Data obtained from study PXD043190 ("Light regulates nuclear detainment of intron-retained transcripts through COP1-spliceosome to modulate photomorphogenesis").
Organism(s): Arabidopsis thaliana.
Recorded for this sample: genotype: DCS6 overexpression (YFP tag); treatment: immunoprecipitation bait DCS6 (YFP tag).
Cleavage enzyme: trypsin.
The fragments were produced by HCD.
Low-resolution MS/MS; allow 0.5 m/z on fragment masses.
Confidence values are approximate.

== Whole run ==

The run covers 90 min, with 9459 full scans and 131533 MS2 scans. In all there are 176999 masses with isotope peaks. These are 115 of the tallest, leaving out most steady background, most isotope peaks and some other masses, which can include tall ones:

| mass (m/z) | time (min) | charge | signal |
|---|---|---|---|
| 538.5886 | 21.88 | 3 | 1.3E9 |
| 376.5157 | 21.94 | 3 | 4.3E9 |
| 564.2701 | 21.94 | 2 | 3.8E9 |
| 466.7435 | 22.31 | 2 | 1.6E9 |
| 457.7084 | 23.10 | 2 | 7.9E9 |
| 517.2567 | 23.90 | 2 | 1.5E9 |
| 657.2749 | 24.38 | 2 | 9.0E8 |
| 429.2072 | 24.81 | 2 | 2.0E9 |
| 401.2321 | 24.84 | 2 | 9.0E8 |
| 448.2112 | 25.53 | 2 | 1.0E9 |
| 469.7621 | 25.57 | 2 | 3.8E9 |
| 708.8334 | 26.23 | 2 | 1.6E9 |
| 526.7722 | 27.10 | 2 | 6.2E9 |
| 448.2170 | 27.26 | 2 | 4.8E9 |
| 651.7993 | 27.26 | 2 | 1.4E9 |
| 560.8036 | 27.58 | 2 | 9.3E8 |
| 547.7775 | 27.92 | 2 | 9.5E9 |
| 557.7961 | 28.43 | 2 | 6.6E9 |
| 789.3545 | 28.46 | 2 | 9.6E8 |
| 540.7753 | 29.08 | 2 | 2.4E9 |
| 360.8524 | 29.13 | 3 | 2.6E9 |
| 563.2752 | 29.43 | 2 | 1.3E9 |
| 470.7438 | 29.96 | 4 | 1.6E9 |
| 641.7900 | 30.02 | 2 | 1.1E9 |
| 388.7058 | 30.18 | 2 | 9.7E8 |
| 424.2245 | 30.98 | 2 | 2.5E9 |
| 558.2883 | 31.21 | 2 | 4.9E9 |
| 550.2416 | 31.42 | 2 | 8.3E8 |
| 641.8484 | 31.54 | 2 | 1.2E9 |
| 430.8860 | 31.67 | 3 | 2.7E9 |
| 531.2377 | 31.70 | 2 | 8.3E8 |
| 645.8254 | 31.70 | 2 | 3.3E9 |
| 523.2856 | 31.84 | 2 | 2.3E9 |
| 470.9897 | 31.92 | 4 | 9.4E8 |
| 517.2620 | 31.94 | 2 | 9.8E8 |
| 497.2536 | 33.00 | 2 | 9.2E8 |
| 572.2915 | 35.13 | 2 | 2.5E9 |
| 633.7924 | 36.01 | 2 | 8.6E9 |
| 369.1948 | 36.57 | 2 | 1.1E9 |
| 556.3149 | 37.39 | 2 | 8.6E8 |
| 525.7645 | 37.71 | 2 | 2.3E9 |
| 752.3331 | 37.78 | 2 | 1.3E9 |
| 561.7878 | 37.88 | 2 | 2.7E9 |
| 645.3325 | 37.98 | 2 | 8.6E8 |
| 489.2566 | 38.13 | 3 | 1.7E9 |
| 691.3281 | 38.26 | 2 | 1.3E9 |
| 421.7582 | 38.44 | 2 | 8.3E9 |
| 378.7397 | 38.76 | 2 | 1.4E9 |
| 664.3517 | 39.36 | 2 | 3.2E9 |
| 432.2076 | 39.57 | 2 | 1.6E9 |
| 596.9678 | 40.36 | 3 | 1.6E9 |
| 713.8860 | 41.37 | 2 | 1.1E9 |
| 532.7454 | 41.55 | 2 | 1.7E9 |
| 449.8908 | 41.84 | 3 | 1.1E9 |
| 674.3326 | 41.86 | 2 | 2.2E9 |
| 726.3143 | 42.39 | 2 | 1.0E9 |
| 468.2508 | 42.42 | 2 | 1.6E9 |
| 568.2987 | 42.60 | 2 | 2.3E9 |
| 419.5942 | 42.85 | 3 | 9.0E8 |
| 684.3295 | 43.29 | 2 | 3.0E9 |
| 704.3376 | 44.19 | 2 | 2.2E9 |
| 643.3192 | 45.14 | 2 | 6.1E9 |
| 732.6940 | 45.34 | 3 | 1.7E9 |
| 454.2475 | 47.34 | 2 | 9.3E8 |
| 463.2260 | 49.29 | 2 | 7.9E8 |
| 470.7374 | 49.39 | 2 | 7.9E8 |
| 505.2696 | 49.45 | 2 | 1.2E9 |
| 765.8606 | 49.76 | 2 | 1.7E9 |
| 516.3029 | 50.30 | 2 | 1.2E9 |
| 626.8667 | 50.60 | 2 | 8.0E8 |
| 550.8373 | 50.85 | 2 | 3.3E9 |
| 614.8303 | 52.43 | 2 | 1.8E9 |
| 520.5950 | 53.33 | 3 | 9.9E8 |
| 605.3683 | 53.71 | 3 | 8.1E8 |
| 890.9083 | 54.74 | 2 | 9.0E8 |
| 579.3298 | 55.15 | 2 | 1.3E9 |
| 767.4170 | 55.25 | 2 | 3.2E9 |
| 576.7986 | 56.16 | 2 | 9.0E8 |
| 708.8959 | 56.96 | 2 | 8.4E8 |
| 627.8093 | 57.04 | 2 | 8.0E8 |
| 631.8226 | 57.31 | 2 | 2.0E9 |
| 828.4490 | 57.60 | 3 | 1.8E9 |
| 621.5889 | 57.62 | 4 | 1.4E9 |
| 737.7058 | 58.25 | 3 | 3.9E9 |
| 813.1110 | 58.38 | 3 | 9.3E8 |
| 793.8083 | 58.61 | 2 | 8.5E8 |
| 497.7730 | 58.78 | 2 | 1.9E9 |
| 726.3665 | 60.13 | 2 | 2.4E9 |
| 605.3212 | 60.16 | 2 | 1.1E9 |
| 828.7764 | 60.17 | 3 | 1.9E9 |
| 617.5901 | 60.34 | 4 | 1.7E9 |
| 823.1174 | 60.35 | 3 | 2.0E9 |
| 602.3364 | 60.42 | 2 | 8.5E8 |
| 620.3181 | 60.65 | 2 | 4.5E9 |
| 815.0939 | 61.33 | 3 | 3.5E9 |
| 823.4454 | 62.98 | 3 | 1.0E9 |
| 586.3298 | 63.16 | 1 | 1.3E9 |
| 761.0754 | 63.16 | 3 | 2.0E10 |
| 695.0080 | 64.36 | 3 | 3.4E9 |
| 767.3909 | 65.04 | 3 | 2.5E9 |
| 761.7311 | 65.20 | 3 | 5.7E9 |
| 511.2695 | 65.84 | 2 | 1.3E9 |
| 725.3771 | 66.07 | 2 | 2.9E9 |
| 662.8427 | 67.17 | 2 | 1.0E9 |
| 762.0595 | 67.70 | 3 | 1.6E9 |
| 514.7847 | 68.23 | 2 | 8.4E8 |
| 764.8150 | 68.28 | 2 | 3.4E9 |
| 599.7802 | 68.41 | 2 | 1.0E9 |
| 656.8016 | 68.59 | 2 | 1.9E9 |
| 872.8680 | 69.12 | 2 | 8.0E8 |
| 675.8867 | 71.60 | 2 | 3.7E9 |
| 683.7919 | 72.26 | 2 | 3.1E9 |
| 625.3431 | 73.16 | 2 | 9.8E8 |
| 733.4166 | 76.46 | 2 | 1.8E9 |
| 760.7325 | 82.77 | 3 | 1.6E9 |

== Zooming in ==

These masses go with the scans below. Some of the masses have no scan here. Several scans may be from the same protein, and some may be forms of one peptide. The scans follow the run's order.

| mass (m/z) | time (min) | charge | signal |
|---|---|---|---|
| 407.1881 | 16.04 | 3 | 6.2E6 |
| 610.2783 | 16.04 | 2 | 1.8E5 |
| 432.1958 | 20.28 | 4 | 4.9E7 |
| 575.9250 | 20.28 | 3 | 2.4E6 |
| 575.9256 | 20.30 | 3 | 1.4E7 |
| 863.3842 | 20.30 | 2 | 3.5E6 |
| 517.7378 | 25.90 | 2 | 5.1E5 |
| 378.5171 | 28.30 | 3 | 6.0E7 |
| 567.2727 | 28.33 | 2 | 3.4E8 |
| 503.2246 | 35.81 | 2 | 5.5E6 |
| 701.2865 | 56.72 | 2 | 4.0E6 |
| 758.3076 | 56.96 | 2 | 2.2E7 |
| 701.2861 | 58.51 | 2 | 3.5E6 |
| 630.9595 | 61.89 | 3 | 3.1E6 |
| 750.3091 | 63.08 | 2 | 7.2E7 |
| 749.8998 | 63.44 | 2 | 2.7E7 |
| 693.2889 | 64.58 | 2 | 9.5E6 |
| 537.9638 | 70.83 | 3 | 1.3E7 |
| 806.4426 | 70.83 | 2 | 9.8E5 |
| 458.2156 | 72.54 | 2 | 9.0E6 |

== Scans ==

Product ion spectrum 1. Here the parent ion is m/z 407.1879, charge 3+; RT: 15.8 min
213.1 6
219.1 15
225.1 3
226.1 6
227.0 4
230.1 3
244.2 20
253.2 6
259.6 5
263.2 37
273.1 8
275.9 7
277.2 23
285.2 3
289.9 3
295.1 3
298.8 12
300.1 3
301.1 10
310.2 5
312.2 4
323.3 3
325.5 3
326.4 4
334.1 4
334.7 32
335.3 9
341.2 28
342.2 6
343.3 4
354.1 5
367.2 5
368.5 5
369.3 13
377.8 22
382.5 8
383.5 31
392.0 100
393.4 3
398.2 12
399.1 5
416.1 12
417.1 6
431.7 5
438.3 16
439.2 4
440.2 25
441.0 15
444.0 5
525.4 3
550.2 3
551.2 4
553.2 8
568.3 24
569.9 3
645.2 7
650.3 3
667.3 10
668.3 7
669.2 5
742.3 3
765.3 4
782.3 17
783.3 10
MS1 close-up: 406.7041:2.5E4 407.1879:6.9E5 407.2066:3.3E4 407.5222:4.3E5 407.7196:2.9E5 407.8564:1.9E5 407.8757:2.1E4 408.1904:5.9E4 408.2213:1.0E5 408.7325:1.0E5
Possible peptides:
1. HYDHDNPPPK: 99%
Protein: Splicing factor Cactin (CTN, F4I2J8)
Peak labels:
y(2)	244.2
y(3)	341.2
y(4)	438.3
y(6)	667.3
b(2)	301.1
b(3)	416.1
b(4)	553.2
b(6)	782.3
b(6)^2+	392.0
b(7)^2+	440.2
y(2)-18	226.1
b(3)-18	398.2
a(2)	273.1
b(4)^2+ or y(5)^2+	277.2
y(4) 13C	439.2
b(6) 13C	783.3

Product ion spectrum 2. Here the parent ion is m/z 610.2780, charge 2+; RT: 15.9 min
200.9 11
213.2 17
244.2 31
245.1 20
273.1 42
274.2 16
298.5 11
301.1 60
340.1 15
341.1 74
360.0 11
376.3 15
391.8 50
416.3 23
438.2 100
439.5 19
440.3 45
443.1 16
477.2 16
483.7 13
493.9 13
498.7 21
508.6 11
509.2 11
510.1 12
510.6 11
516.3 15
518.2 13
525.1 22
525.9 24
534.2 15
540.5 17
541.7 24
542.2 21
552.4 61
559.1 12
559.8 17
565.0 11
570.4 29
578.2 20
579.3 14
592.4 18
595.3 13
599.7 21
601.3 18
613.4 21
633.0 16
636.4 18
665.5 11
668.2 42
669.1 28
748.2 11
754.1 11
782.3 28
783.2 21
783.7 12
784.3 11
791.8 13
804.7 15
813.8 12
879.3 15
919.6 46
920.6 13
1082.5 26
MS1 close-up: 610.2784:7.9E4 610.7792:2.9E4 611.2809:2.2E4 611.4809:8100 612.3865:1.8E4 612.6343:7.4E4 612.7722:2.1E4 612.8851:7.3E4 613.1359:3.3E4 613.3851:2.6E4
Same neutral mass as scan 1, in a different charge state and at about the same time. Shared peaks include scan 1's b(2), b(3), b(6), b(6)^2+, b(7)^2+, y(2), y(3) and y(4).
Possible peptides:
1. HYDHDNPPPK: 99%
Protein: Splicing factor Cactin (CTN, F4I2J8)
Peak labels:
y(2)	244.2
y(3)	341.1
y(4)	438.2
y(5)	552.4
y(8)	919.6
y(9)	1082.5
y(9)^2+	541.7
b(2)	301.1
b(3)	416.3
b(5)	668.2
b(6)	782.3
b(6)^2+	391.8
b(7)	879.3
b(7)^2+	440.3
a(2)	273.1
precursor-18^2+	601.3
y(8) 13C	920.6

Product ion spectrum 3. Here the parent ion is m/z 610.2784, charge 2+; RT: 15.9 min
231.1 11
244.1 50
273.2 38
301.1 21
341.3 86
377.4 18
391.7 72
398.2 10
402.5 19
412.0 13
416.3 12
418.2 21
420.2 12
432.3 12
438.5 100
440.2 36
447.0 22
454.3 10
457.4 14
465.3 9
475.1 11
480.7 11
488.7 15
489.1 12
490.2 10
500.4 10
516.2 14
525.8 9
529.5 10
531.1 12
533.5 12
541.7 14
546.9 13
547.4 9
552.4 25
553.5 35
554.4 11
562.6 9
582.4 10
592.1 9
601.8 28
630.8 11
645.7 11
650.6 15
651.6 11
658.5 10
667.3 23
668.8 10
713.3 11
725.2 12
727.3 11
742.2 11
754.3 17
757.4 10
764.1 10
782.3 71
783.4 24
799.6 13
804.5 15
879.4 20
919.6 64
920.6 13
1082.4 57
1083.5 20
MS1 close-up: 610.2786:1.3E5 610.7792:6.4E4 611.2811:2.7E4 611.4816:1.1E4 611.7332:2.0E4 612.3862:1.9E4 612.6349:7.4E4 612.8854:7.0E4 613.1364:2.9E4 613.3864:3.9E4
The same neutral mass as scan 1, at another charge and at about the same time. Shared peaks include scan 1's b(4), b(6), b(6)^2+, b(7)^2+, y(2), y(3), y(4) and y(6).
Possible peptides:
1. HYDHDNPPPK: 99%
Protein: Splicing factor Cactin (CTN, F4I2J8)
Peak labels:
y(2)	244.1
y(3)	341.3
y(4)	438.5
y(5)	552.4
y(6)	667.3
y(7)	804.5
y(8)	919.6
y(9)	1082.4
b(2)	301.1
b(3)	416.3
b(4)	553.5
b(6)	782.3
b(6)^2+	391.7
b(7)	879.4
b(7)^2+	440.2
y(4)-18	420.2
b(3)-18	398.2
a(2)	273.2
b(4) 13C	554.4
b(6) 13C	783.4
y(8) 13C	920.6
y(9) 13C	1083.5

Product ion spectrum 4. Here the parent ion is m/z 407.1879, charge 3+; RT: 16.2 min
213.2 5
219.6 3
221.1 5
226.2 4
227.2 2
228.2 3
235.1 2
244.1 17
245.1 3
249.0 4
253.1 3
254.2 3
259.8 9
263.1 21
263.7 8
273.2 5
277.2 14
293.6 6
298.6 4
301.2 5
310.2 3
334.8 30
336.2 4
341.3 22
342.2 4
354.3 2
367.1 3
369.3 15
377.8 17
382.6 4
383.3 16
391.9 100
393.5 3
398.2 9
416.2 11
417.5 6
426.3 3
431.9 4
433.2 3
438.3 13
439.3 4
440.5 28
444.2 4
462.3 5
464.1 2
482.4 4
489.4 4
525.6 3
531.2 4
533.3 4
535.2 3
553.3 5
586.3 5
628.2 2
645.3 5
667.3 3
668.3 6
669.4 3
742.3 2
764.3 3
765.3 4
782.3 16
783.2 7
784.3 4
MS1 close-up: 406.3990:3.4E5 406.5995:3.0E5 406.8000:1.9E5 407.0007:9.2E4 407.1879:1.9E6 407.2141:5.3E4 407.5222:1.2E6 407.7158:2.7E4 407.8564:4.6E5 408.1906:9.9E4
The same precursor as scan 1 and at about the same time. Recurring here: that scan's b(3), b(4), b(6), b(6)^2+, b(7)^2+, y(2), y(3) and y(4).
Possible peptides:
1. HYDHDNPPPK: 99%
Protein: Splicing factor Cactin (CTN, F4I2J8)
Peak labels:
y(2)	244.1
y(3)	341.3
y(4)	438.3
b(2)	301.2
b(3)	416.2
b(4)	553.3
b(5)	668.3
b(5)^2+	334.8
b(6)	782.3
b(6)^2+	391.9
b(7)^2+	440.5
b(3)-18	398.2
a(2)	273.2
b(4)^2+ or y(5)^2+	277.2
y(4) 13C	439.3
b(5) 13C	669.4
b(6) 13C	783.2

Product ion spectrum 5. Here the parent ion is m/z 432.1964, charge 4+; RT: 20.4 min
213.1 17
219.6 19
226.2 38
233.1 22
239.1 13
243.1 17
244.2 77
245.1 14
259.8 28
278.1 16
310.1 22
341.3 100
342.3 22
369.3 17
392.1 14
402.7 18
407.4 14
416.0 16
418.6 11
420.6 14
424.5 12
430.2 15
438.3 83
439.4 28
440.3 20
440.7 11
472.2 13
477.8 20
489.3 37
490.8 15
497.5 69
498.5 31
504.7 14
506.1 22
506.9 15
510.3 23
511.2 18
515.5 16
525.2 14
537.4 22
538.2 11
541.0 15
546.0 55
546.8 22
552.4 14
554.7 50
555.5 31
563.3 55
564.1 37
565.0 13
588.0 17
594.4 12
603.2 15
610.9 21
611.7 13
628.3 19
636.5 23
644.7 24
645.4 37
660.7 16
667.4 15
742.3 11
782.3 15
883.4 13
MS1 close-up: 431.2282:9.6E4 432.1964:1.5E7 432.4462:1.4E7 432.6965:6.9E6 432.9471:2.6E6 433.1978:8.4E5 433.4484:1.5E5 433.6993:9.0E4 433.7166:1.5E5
Relative to scan 3, the neutral mass is about 506.21 Da heavier. Shared peaks include that scan's y(2), y(3), y(4), y(5) and y(6). Shifted by that mass, divided by the ion's charge: scan 3's b(6)^2+ to 644.7 (b(10)^2+ here).
Possible peptides:
1. YNQTHYDHDNPPPK: 99%
Protein: Splicing factor Cactin (CTN, F4I2J8)
Peak labels:
y(2)	244.2
y(3)	341.3
y(4)	438.3
y(5)	552.4
y(6)	667.4
y(7)^2+	402.7
b(2)	278.1
b(9)^2+	588.0
b(10)^2+	644.7
y(2)-18	226.2
y(4) 13C	439.4

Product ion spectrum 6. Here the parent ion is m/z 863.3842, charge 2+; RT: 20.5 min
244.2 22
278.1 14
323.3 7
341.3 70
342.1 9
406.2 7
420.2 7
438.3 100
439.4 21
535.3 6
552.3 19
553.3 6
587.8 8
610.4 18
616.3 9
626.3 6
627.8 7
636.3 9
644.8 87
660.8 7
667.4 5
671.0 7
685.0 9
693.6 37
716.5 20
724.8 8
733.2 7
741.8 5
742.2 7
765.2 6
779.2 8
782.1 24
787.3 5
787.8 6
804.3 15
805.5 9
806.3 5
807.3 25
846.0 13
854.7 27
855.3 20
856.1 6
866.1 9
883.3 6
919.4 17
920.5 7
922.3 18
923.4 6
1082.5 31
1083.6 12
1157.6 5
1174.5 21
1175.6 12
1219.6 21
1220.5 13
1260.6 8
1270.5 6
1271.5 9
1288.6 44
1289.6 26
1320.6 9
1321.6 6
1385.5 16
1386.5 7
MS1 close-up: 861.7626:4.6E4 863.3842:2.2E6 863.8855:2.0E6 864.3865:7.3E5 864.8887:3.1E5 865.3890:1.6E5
The same neutral mass as scan 5, in a different charge state and at about the same time. Shared peaks include that scan's b(2), b(9)^2+, b(10)^2+, y(2), y(3), y(4), y(5) and y(6).
Possible peptides:
1. YNQTHYDHDNPPPK: 99%
Protein: Splicing factor Cactin (CTN, F4I2J8)
Peak labels:
y(2)	244.2
y(3)	341.3
y(4)	438.3
y(5)	552.3
y(6)	667.4
y(7)	804.3
y(8)	919.4
y(9)	1082.5
y(10)	1219.6
y(10)^2+	610.4
y(11)	1320.6
y(11)^2+	660.8
y(12)^2+	724.8
y(13)^2+	782.1
b(2)	278.1
b(3)	406.2
b(6)	807.3
b(7)	922.3
b(9)	1174.5
b(9)^2+	587.8
b(10)	1288.6
b(10)^2+	644.8
b(11)	1385.5
b(11)^2+	693.6
y(3)-18	323.3
y(4)-18	420.2
y(5)-17	535.3
b(5)-18	626.3
b(10)-18	1270.5
b(10)-17	1271.5
a(5)	616.3
precursor-18^2+	854.7
y(4) 13C	439.4
y(5) 13C	553.3
y(7) 13C	805.5
y(8) 13C	920.5
b(7) 13C	923.4
y(9) 13C	1083.6
b(9) 13C	1175.6
y(10) 13C	1220.5
b(10) 13C	1289.6
y(11) 13C	1321.6
b(11) 13C	1386.5

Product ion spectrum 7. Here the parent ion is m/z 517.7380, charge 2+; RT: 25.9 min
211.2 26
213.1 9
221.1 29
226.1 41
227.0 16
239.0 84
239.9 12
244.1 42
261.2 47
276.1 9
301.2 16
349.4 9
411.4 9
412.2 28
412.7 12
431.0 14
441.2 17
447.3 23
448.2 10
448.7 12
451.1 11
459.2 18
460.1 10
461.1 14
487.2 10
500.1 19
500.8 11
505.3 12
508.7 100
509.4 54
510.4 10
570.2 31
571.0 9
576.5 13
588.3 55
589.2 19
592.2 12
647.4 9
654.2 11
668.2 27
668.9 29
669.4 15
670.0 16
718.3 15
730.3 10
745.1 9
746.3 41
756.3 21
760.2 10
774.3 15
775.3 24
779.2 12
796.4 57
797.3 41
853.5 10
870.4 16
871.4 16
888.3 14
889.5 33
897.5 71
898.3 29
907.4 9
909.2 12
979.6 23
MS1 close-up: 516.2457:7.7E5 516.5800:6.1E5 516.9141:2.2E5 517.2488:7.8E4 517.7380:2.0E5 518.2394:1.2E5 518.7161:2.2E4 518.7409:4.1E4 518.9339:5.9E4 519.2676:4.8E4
Possible peptides:
1. HTGYEWNK: 99%
Protein: Splicing factor Cactin (CTN, F4I2J8)
Peak labels:
y(2)	261.2
y(3)	447.3
y(6)	796.4
y(7)	897.5
b(2)	239.0
b(4)	459.2
b(5)	588.3
b(6)	774.3
b(2)-18	221.1
b(4)-18	441.2
b(5)-18	570.2
b(6)-18	756.3
b(7)-18	870.4
b(7)-17	871.4
a(2)	211.2
precursor-18^2+	508.7
b(5) 13C	589.2
y(7) 13C	898.3

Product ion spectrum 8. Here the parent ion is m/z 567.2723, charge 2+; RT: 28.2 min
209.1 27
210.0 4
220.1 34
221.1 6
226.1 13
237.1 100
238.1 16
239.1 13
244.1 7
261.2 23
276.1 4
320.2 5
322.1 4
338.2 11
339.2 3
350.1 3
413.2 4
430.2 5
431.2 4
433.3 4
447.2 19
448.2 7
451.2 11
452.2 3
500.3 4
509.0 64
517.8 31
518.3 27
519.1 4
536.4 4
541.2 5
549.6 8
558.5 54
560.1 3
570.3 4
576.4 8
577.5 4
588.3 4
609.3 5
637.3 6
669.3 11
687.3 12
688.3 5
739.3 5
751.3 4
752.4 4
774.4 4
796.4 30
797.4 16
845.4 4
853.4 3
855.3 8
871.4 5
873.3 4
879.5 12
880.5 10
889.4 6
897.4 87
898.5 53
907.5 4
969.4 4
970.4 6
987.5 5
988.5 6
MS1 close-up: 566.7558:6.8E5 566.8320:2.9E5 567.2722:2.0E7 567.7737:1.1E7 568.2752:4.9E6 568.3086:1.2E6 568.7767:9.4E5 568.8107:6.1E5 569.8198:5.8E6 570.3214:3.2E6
Relative to scan 7, the neutral mass is about 99.07 Da heavier. Recurring here: that scan's y(2), y(3), y(6) and y(7). Shifted by that mass: scan 7's b(2) to 338.2 (b(3) here), b(5) to 687.3 (b(6) here), b(6) to 873.3 (b(7) here).
Possible peptides:
1. VHTGYEWNK: 99%
Protein: Splicing factor Cactin (CTN, F4I2J8)
Peak labels:
y(2)	261.2
y(3)	447.2
y(4)	576.4
y(5)	739.3
y(6)	796.4
y(7)	897.4
y(8)^2+	517.8
b(2)	237.1
b(3)	338.2
b(6)	687.3
b(7)	873.3
b(8)	987.5
y(2)-17	244.1
y(3)-17	430.2
y(7)-18	879.5
y(8)-18^2+	509.0
b(3)-18	320.2
b(6)-18	669.3
b(7)-18	855.3
b(8)-18	969.4
b(8)-17	970.4
a(2)	209.1
a(7)	845.4
precursor-18^2+	558.5
y(3) 13C	448.2
y(4) 13C	577.5
b(6) 13C	688.3
y(6) 13C	797.4
y(7) 13C	898.5

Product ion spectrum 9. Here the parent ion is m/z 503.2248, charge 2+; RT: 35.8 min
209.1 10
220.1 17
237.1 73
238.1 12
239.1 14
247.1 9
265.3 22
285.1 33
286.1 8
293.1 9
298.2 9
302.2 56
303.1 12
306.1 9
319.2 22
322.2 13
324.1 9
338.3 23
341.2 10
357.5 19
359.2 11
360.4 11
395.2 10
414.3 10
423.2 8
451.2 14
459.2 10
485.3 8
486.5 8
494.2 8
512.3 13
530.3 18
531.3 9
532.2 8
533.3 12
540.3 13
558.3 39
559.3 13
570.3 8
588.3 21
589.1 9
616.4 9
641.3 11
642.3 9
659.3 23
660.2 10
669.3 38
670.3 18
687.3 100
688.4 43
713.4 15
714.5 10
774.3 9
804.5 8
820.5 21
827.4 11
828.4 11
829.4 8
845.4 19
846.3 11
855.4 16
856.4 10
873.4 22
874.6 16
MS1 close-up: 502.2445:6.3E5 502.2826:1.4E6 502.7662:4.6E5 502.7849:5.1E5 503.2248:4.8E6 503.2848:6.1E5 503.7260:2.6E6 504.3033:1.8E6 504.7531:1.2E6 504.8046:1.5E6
Relative to scan 8, the neutral mass is about 128.09 Da lighter. Shared peaks include that scan's b(2), b(3), b(6) and b(7). Moved by the same mass: that scan's y(3) to 319.2 (y(2) here).
Possible peptides:
1. VHTGYEWN: 99%
Protein: Splicing factor Cactin (CTN, F4I2J8)
Peak labels:
y(2)	319.2
b(2)	237.1
b(3)	338.3
b(4)	395.2
b(5)	558.3
b(6)	687.3
b(7)	873.4
y(2)-17	302.2
b(5)-18	540.3
b(6)-18	669.3
b(7)-18	855.4
a(2)	209.1
precursor-18^2+	494.2
b(5) 13C	559.3
b(6)-18 13C	670.3
b(6) 13C	688.4
b(7)-18 13C	856.4
b(7) 13C	874.6

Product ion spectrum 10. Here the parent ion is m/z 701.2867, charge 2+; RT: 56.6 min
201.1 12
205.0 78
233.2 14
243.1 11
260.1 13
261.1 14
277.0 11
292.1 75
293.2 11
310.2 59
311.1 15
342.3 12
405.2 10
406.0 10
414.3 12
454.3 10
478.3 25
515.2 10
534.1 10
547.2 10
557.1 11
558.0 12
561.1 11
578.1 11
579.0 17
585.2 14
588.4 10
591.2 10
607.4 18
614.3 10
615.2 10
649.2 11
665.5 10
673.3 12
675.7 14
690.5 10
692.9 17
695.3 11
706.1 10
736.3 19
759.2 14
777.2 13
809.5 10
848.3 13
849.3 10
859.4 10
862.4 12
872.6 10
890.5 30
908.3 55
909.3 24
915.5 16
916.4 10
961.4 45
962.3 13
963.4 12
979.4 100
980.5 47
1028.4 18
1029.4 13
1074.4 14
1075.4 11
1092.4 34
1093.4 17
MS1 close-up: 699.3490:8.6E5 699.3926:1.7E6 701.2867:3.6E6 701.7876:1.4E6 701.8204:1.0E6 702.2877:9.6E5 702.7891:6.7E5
Possible peptides:
1. AMGAM[Oxidation]EEGDAIFGS: 60%
2. AM[Oxidation]GAMEEGDAIFGS: 35%
The doubt is over which residue is modified.
Protein: Splicing factor Cactin (CTN, F4I2J8)
Peak labels, assuming the first:
y(3)	310.2
b(3)	260.1
b(5)	478.3
b(6)	607.4
b(7)	736.3
b(9)	908.3
b(10)	979.4
b(11)	1092.4
y(3)-18	292.1
y(4)-18	405.2
b(10)-18	961.4
b(11)-18	1074.4
b(9) 13C	909.3
b(10)-18 13C	962.3
b(10) 13C	980.5
b(11)-18 13C	1075.4
b(11) 13C	1093.4

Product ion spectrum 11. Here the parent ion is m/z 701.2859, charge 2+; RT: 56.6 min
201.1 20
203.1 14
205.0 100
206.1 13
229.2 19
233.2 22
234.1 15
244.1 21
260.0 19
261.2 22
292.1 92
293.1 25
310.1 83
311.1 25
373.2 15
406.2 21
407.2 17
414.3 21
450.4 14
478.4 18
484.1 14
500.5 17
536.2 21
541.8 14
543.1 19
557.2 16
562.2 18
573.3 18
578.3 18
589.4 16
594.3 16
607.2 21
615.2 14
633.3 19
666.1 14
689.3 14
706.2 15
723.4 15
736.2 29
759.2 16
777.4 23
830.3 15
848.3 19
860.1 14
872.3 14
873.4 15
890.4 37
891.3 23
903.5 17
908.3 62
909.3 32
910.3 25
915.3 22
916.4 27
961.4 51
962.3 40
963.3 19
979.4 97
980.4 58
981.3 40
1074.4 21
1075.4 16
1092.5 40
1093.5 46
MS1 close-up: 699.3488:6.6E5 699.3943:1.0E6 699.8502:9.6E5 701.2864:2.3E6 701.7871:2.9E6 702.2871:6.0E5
Possible peptides:
1. AMGAM[Oxidation]EEGDAIFGS: 85%
2. AM[Oxidation]GAMEEGDAIFGS: 10%
The doubt is over which residue is modified.
Protein: Splicing factor Cactin (CTN, F4I2J8)
Peak labels, assuming the first:
y(3)	310.1
b(2)	203.1
b(3)	260.0
b(6)	607.2
b(7)	736.2
b(9)	908.3
b(10)	979.4
b(11)	1092.5
y(3)-18	292.1
y(8)-18	777.4
b(10)-18	961.4
b(11)-18	1074.4
b(9) 13C	909.3
b(10)-18 13C	962.3
b(10) 13C	980.4
b(11)-18 13C	1075.4

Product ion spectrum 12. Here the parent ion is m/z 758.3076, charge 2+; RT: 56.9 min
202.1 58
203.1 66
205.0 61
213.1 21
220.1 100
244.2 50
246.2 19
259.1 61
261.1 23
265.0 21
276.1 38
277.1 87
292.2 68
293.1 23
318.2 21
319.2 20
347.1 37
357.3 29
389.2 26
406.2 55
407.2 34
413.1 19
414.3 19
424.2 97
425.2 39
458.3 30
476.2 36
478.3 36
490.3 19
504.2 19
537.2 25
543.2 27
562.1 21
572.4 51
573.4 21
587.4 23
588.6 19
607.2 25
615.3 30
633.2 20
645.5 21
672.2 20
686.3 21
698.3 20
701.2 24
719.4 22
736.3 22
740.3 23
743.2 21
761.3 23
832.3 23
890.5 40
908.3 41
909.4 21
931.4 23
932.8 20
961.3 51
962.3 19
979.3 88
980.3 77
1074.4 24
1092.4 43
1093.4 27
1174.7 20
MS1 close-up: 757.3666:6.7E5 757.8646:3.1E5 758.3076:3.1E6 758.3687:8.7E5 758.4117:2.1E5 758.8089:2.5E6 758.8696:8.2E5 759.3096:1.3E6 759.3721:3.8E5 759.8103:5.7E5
Compared with scan 11, the neutral mass is about 114.04 Da heavier. The peaks in common include scan 11's b(6), b(7), b(9), b(10) and b(11). Shifted by that mass: that scan's y(3) to 424.2 (y(4) here).
Possible peptides:
1. AM[Oxidation]GAMEEGDAIFGSN: 98%
Protein: Splicing factor Cactin (CTN, F4I2J8)
Peak labels:
y(2)	220.1
y(3)	277.1
y(4)	424.2
y(5)	537.2
y(9)	909.4
b(3)	276.1
b(4)	347.1
b(5)	478.3
b(6)	607.2
b(7)	736.3
b(9)	908.3
b(10)	979.3
b(11)	1092.4
b(10)-18	961.3
b(11)-18	1074.4
y(4) 13C	425.2
b(10)-18 13C	962.3
b(11) 13C	1093.4

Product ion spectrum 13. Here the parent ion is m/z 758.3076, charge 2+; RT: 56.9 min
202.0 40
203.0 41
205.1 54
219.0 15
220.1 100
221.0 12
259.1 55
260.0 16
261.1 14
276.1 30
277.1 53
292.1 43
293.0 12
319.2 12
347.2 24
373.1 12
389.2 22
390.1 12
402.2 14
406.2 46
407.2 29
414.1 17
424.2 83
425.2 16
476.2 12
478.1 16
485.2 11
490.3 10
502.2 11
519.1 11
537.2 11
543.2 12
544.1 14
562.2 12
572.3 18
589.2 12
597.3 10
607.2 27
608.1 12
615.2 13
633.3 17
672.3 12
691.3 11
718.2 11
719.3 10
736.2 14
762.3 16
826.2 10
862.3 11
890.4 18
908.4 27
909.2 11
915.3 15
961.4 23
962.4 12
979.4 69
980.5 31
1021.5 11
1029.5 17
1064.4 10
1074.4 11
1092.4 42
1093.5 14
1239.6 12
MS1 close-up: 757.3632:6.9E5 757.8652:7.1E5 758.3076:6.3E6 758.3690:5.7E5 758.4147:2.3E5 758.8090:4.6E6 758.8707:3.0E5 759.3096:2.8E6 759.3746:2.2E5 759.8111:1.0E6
The same precursor as scan 12 and at about the same time. Recurring here: that scan's b(7), b(9), b(10), b(11), y(2), y(3), y(4) and y(5).
Possible peptides:
1. AM[Oxidation]GAMEEGDAIFGSN: 99%
Protein: Splicing factor Cactin (CTN, F4I2J8)
Peak labels:
y(2)	220.1
y(3)	277.1
y(4)	424.2
y(5)	537.2
b(2)	219.0
b(3)	276.1
b(4)	347.2
b(5)	478.1
b(6)	607.2
b(7)	736.2
b(9)	908.4
b(10)	979.4
b(11)	1092.4
b(12)	1239.6
y(4)-18	406.2
y(8)-18	762.3
y(10)-17	1021.5
b(6)-18	589.2
b(7)-18	718.2
b(10)-18	961.4
b(11)-18	1074.4
a(4)	319.2
a(11)	1064.4
y(4) 13C	425.2
b(6) 13C	608.1
b(9) 13C	909.2
b(10)-18 13C	962.4
b(10) 13C	980.5
b(11) 13C	1093.5

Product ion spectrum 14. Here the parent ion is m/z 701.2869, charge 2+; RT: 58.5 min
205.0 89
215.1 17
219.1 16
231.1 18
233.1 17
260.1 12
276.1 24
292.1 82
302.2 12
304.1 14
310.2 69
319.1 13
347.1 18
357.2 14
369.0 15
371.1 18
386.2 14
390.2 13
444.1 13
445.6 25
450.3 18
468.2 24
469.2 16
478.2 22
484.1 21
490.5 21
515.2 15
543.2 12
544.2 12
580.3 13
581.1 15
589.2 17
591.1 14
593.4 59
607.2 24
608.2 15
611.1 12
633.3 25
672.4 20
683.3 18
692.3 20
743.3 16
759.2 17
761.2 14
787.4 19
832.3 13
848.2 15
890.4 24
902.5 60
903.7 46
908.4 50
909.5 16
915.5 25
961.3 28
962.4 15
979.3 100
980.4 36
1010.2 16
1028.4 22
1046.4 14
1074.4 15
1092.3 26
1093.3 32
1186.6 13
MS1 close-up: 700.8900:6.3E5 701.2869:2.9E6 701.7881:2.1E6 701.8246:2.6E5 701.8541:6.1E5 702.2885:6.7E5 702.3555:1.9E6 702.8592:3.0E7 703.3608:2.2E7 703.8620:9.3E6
Same precursor as scan 11, but 2 min later. A modification may sit on another residue here, which would move the fragments between the two sites. Shared peaks include that scan's b(6), b(9), b(10), b(11) and y(3).
Possible peptides:
1. AM[Oxidation]GAMEEGDAIFGS: 70%
2. AMGAM[Oxidation]EEGDAIFGS: 30%
The doubt is over which residue is modified.
Protein: Splicing factor Cactin (CTN, F4I2J8)
Peak labels, assuming the first:
y(3)	310.2
b(2)	219.1
b(3)	276.1
b(4)	347.1
b(5)	478.2
b(6)	607.2
b(9)	908.4
b(10)	979.3
b(11)	1092.3
y(3)-18	292.1
b(6)-18	589.2
b(9)-18	890.4
b(10)-18	961.3
b(11)-18	1074.4
a(4)	319.1
a(5)	450.3
precursor-18^2+	692.3
b(9) 13C	909.5
b(10)-18 13C	962.4
b(10) 13C	980.4

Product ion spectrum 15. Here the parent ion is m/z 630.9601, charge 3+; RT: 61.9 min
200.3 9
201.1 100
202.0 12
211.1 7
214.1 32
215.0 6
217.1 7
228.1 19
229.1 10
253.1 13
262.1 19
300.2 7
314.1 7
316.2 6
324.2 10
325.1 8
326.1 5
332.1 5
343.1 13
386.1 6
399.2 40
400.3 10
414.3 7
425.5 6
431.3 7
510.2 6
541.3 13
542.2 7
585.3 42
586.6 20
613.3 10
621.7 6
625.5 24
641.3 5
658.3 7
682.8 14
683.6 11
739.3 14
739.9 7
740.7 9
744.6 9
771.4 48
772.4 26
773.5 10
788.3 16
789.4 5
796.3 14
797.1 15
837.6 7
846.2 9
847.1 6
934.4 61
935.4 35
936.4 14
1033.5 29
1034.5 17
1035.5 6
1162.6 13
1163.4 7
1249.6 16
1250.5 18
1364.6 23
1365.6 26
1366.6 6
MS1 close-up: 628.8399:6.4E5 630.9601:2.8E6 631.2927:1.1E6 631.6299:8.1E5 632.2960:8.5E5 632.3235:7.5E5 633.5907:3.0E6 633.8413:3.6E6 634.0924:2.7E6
Possible peptides:
1. AEVNLDSEVYWWHDK: 99%
Protein: Splicing factor Cactin (CTN, F4I2J8)
Peak labels:
y(2)	262.1
y(3)	399.2
y(3)^2+	200.3
y(4)	585.3
y(5)	771.4
y(6)	934.4
y(7)	1033.5
y(8)	1162.6
y(9)	1249.6
y(9)^2+	625.5
y(10)	1364.6
y(10)^2+	682.8
y(11)^2+	739.3
y(12)^2+	796.3
y(13)^2+	846.2
b(2)	201.1
b(3)	300.2
b(4)	414.3
b(5)-17	510.2
y(3) 13C	400.3
y(5) 13C	772.4
y(6) 13C	935.4
y(7) 13C	1034.5
y(8) 13C	1163.4

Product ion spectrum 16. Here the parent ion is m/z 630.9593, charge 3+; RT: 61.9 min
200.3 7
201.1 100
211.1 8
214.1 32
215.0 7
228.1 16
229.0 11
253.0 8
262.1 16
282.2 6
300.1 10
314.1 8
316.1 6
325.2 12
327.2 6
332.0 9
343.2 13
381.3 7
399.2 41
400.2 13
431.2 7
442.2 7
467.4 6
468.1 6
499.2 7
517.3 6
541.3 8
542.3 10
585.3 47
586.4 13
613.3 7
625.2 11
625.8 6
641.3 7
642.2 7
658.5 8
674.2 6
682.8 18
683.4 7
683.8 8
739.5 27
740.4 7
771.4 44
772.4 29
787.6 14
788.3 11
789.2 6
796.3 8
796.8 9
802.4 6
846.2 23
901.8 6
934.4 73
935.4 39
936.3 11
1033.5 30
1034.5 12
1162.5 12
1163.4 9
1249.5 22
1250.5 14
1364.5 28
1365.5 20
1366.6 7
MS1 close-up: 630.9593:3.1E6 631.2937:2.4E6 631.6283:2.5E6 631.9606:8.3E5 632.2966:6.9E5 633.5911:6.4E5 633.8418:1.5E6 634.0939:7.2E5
Same precursor as scan 15 and at about the same time. The peaks in common include that scan's y(7), y(8), y(9), y(9)^2+, y(10), y(10)^2+, y(11)^2+ and y(13)^2+.
Possible peptides:
1. AEVNLDSEVYWWHDK: 99%
Protein: Splicing factor Cactin (CTN, F4I2J8)
Peak labels:
y(2)	262.1
y(3)	399.2
y(3)^2+	200.3
y(4)	585.3
y(5)	771.4
y(6)	934.4
y(7)	1033.5
y(7)^2+	517.3
y(8)	1162.5
y(9)	1249.5
y(9)^2+	625.8
y(10)	1364.5
y(10)^2+	682.8
y(11)^2+	739.5
y(12)^2+	796.8
y(13)^2+	846.2
b(2)	201.1
b(3)	300.1
b(6)	642.2
y(3)-18	381.3
y(12)-18^2+	787.6
b(3)-18	282.2
a(5)	499.2
y(3) 13C	400.2
y(4) 13C	586.4
y(6) 13C	935.4
y(7) 13C	1034.5
y(8) 13C	1163.4
y(9) 13C	1250.5
y(10) 13C	1365.5

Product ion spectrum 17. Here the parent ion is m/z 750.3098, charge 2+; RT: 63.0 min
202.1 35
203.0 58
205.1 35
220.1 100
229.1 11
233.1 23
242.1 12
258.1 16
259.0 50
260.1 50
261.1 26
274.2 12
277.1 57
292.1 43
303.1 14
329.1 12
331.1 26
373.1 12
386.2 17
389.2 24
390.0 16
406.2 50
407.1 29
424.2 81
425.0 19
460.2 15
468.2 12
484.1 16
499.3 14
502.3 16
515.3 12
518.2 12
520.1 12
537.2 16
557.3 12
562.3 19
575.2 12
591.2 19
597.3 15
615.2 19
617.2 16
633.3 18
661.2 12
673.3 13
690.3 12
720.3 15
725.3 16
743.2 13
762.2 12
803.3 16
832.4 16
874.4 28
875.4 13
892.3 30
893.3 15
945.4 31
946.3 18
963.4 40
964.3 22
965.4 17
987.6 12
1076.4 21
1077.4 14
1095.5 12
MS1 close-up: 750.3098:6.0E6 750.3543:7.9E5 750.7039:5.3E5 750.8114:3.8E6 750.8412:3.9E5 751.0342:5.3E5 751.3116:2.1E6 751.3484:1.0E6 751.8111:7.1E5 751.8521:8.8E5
Compared with scan 12, this peptide measures about 16.00 Da lighter. Recurring here: scan 12's y(2), y(3), y(4) and y(5). Shifted by that mass: scan 12's b(4) to 331.1, b(6) to 591.2, b(7) to 720.3, b(9) to 892.3, b(10) to 963.4.
Possible peptides:
1. AMGAMEEGDAIFGSN: 99%
Protein: Splicing factor Cactin (CTN, F4I2J8)
Peak labels:
y(2)	220.1
y(3)	277.1
y(4)	424.2
y(5)	537.2
b(2)	203.0
b(4)	331.1
b(6)	591.2
b(7)	720.3
b(9)	892.3
b(10)	963.4
b(11)	1076.4
y(2)-18	202.1
y(4)-18	406.2
b(3)-18	242.1
b(9)-18	874.4
b(10)-18	945.4
a(4)	303.1
y(4) 13C	425.0
b(9)-18 13C	875.4
b(9) 13C	893.3
b(10)-18 13C	946.3
b(10) 13C	964.3
b(11) 13C	1077.4

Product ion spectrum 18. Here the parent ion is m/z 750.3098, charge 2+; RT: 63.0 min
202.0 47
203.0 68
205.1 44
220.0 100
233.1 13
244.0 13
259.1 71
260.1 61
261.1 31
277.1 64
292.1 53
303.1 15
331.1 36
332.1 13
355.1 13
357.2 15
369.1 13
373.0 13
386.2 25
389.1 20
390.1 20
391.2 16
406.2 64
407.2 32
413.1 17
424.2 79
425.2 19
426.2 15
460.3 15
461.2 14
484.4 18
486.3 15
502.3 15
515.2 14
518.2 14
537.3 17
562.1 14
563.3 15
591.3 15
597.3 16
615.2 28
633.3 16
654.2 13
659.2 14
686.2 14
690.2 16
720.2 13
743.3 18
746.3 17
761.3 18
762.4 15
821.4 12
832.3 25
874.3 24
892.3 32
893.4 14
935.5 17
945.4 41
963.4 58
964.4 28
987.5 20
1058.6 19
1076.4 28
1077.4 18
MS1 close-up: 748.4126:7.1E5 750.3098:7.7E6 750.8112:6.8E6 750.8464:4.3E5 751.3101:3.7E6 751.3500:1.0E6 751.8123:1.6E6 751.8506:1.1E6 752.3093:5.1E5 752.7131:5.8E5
The same precursor as scan 17 and at about the same time. The peaks in common include that scan's b(7), b(9), b(10), b(11), y(2), y(3), y(4) and y(5).
Possible peptides:
1. AMGAMEEGDAIFGSN: 99%
Protein: Splicing factor Cactin (CTN, F4I2J8)
Peak labels:
y(2)	220.0
y(3)	277.1
y(4)	424.2
y(5)	537.3
b(2)	203.0
b(4)	331.1
b(7)	720.2
b(9)	892.3
b(10)	963.4
b(11)	1076.4
y(3)-18	259.1
y(4)-18	406.2
b(9)-18	874.3
b(10)-18	945.4
a(4)	303.1
a(6)	563.3
b(6) or y(6)-17	591.3
y(4) 13C	425.2
b(9) 13C	893.4
b(10) 13C	964.4
b(11) 13C	1077.4

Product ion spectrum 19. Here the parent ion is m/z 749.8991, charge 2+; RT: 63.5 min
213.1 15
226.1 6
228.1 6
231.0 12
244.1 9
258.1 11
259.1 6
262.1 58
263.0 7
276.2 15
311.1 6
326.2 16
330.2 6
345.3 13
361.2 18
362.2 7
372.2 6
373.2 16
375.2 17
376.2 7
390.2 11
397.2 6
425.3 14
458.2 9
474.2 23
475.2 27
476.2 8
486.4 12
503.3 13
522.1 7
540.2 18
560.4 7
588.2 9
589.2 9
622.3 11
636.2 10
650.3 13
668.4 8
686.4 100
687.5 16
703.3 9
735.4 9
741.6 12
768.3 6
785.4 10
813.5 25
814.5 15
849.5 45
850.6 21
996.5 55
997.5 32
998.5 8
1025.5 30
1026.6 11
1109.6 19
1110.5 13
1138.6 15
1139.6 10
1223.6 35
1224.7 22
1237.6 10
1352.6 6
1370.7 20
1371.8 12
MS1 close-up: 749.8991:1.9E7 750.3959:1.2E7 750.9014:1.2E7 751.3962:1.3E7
Possible peptides:
1. KFNIFYPDLVDK: 99%
Protein: Splicing factor Cactin (CTN, F4I2J8)
Peak labels:
y(2)	262.1
y(3)	361.2
y(4)	474.2
y(5)	589.2
y(6)	686.4
y(7)	849.5
y(7)^2+	425.3
y(8)	996.5
y(9)	1109.6
y(10)	1223.6
y(11)	1370.7
b(2)	276.2
b(3)	390.2
b(4)	503.3
b(5)	650.3
b(6)	813.5
b(8)	1025.5
b(9)	1138.6
b(10)	1237.6
y(2)-18	244.1
y(6)-18	668.4
b(2)-18	258.1
b(3)-18	372.2
b(3)-17	373.2
b(4)-17	486.4
a(4)	475.2
a(5)	622.3
a(6)	785.4
y(6) 13C	687.5
b(6) 13C	814.5
y(7) 13C	850.6
y(8) 13C	997.5
b(8) 13C	1026.6
y(9) 13C	1110.5
b(9) 13C	1139.6
y(10) 13C	1224.7
y(11) 13C	1371.8

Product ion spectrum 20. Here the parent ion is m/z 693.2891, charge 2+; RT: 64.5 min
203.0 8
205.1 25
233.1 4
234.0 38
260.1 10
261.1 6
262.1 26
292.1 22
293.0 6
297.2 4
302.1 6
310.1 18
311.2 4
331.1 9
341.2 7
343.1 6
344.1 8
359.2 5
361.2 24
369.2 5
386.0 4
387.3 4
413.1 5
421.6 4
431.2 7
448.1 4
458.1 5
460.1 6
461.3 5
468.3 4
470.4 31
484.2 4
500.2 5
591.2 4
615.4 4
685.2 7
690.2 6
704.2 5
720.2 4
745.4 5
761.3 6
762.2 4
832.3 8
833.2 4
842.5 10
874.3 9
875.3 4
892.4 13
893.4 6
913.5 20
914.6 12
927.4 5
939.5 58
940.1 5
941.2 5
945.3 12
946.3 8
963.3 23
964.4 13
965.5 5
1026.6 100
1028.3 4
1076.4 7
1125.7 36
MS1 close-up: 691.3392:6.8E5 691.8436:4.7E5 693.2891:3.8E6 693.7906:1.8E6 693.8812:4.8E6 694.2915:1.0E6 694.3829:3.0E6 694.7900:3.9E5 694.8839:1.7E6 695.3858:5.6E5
Against scan 11, this peptide measures about 15.99 Da lighter. The peaks in common include that scan's b(2), b(3) and y(3). Shifted by that mass: that scan's b(6) to 591.2, b(7) to 720.2, b(9) to 892.4, b(10) to 963.3, b(11) to 1076.4.
Possible peptides:
1. AMGAMEEGDAIFGS: 90%
Protein: Splicing factor Cactin (CTN, F4I2J8)
Peak labels:
y(3)	310.1
b(2)	203.0
b(3)	260.1
b(4)	331.1
b(6)	591.2
b(7)	720.2
b(9)	892.4
b(10)	963.3
b(11)	1076.4
y(3)-18	292.1
b(9)-18	874.3
b(10)-18	945.3
b(9)-18 13C	875.3
b(9) 13C	893.4
b(10)-18 13C	946.3
b(10) 13C	964.4

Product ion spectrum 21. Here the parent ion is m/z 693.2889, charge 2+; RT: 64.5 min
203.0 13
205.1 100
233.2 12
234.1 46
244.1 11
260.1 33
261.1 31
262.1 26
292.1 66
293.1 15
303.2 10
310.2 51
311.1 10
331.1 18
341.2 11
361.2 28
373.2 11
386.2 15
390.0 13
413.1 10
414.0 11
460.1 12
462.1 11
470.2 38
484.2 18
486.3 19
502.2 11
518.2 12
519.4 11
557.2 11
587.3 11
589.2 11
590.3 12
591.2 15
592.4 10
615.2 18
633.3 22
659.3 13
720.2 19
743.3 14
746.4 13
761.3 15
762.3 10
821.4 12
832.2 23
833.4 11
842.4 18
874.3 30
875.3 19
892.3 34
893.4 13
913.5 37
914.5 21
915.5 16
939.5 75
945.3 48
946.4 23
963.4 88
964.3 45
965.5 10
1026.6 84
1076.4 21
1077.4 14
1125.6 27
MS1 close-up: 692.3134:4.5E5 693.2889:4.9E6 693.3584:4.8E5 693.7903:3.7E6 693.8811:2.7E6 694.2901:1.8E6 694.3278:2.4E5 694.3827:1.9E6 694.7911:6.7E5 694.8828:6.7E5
Same precursor as scan 20 and at about the same time. The peaks in common include scan 20's b(3), b(4), b(6), b(7), b(9), b(10), b(11) and y(3).
Possible peptides:
1. AMGAMEEGDAIFGS: 99%
Protein: Splicing factor Cactin (CTN, F4I2J8)
Peak labels:
y(3)	310.2
b(2)	203.0
b(3)	260.1
b(4)	331.1
b(5)	462.1
b(6)	591.2
b(7)	720.2
b(9)	892.3
b(10)	963.4
b(11)	1076.4
y(3)-18	292.1
b(9)-18	874.3
b(10)-18	945.3
a(4)	303.2
b(9)-18 13C	875.3
b(9) 13C	893.4
b(10)-18 13C	946.4
b(10) 13C	964.3
b(11) 13C	1077.4

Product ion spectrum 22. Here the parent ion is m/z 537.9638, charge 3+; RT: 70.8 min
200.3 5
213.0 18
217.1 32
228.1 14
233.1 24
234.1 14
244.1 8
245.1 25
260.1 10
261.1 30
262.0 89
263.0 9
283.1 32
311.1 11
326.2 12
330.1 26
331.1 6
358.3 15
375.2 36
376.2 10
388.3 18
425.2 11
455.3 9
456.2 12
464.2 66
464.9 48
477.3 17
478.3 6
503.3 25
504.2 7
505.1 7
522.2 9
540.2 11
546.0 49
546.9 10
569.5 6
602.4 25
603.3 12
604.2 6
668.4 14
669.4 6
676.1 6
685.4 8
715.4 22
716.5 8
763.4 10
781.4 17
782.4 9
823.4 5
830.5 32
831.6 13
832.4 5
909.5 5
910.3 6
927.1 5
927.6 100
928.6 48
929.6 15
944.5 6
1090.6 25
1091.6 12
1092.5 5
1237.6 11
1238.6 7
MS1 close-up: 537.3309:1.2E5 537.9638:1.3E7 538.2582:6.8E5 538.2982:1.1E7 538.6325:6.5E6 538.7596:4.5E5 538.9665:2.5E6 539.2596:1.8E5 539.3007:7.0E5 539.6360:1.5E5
Possible peptides:
1. FNIFYPDLVDKIK: 99%
Protein: Splicing factor Cactin (CTN, F4I2J8)
Peak labels:
y(2)	260.1
y(3)	388.3
y(4)	503.3
y(5)	602.4
y(6)	715.4
y(7)	830.5
y(8)	927.6
y(8)^2+	464.2
y(9)	1090.6
y(9)^2+	546.0
y(10)	1237.6
y(11)^2+	676.1
b(2)	262.0
b(3)	375.2
b(4)	522.2
b(5)	685.4
y(8)-18	909.5
y(8)-18^2+	455.3
b(2)-18	244.1
b(2)-17	245.1
y(6)^2+ or b(3)-17	358.3
b(3) 13C	376.2
y(5) 13C	603.3
y(6) 13C	716.5
y(7) 13C	831.6
y(8) 13C	928.6
y(10) 13C	1238.6

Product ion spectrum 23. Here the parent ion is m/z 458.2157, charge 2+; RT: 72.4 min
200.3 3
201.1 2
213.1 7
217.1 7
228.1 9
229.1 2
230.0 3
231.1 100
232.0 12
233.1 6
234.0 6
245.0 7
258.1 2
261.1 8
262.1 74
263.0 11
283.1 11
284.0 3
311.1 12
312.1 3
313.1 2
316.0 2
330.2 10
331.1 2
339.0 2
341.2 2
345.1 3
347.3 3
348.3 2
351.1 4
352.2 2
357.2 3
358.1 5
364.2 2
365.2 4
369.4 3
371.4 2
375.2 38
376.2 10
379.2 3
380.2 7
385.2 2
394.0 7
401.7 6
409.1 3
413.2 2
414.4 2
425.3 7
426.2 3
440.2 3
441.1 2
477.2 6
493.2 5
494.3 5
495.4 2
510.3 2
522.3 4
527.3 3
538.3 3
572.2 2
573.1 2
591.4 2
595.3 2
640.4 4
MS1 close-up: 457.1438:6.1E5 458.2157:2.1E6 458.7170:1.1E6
Against scan 22, this peptide measures about 696.45 Da lighter. Shared peaks include scan 22's b(2), b(3) and b(4). Moved by the same mass: scan 22's y(8) to 231.1 (y(2) here).
Possible peptides:
1. FNIFYPD: 80%
Protein: Splicing factor Cactin (CTN, F4I2J8), if the peptide is right
Peak labels:
y(2)	231.1
b(2)	262.1
b(3)	375.2
b(4)	522.3
b(2)-17	245.0
b(3)-18	357.2
b(3)-17	358.1
a(3)	347.3
b(3) 13C	376.2

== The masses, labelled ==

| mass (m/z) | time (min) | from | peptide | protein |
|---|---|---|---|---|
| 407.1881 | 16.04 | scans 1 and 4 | HYDHDNPPPK | CTN |
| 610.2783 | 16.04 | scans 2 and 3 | HYDHDNPPPK | CTN |
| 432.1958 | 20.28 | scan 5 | YNQTHYDHDNPPPK | CTN |
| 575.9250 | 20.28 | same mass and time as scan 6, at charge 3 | YNQTHYDHDNPPPK | CTN |
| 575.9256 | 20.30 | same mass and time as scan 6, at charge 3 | YNQTHYDHDNPPPK | CTN |
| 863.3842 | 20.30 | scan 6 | YNQTHYDHDNPPPK | CTN |
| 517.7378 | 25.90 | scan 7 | HTGYEWNK | CTN |
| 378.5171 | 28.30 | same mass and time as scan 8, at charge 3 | VHTGYEWNK | CTN |
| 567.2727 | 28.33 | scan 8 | VHTGYEWNK | CTN |
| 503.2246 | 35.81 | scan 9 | VHTGYEWN | CTN |
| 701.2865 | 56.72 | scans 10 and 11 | AMGAM[Oxidation]EEGDAIFGS (site uncertain) | CTN |
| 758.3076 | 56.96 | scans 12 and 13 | AM[Oxidation]GAMEEGDAIFGSN | CTN |
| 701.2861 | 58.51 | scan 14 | AM[Oxidation]GAMEEGDAIFGS (site uncertain) | CTN |
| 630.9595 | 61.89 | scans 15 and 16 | AEVNLDSEVYWWHDK | CTN |
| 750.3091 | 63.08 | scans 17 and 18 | AMGAMEEGDAIFGSN | CTN |
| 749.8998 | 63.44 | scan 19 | KFNIFYPDLVDK | CTN |
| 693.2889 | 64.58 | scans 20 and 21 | AMGAMEEGDAIFGS | CTN |
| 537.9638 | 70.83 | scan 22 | FNIFYPDLVDKIK | CTN |
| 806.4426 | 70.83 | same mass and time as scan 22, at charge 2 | FNIFYPDLVDKIK | CTN |
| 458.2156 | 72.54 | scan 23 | FNIFYPD (uncertain) | CTN, if the peptide is right |

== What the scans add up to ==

- Scans 1, 2, 3, 4, 5, 6, 7, 8, 9, 10, 11, 12, 13, 14, 15, 16, 17, 18, 19, 20, 21 and 22: 10 peptides of Splicing factor Cactin (CTN, F4I2J8). These scans cover residues 566-595, 607-629 and 635-648 of its 716 residues. Scan 23 may belong here too.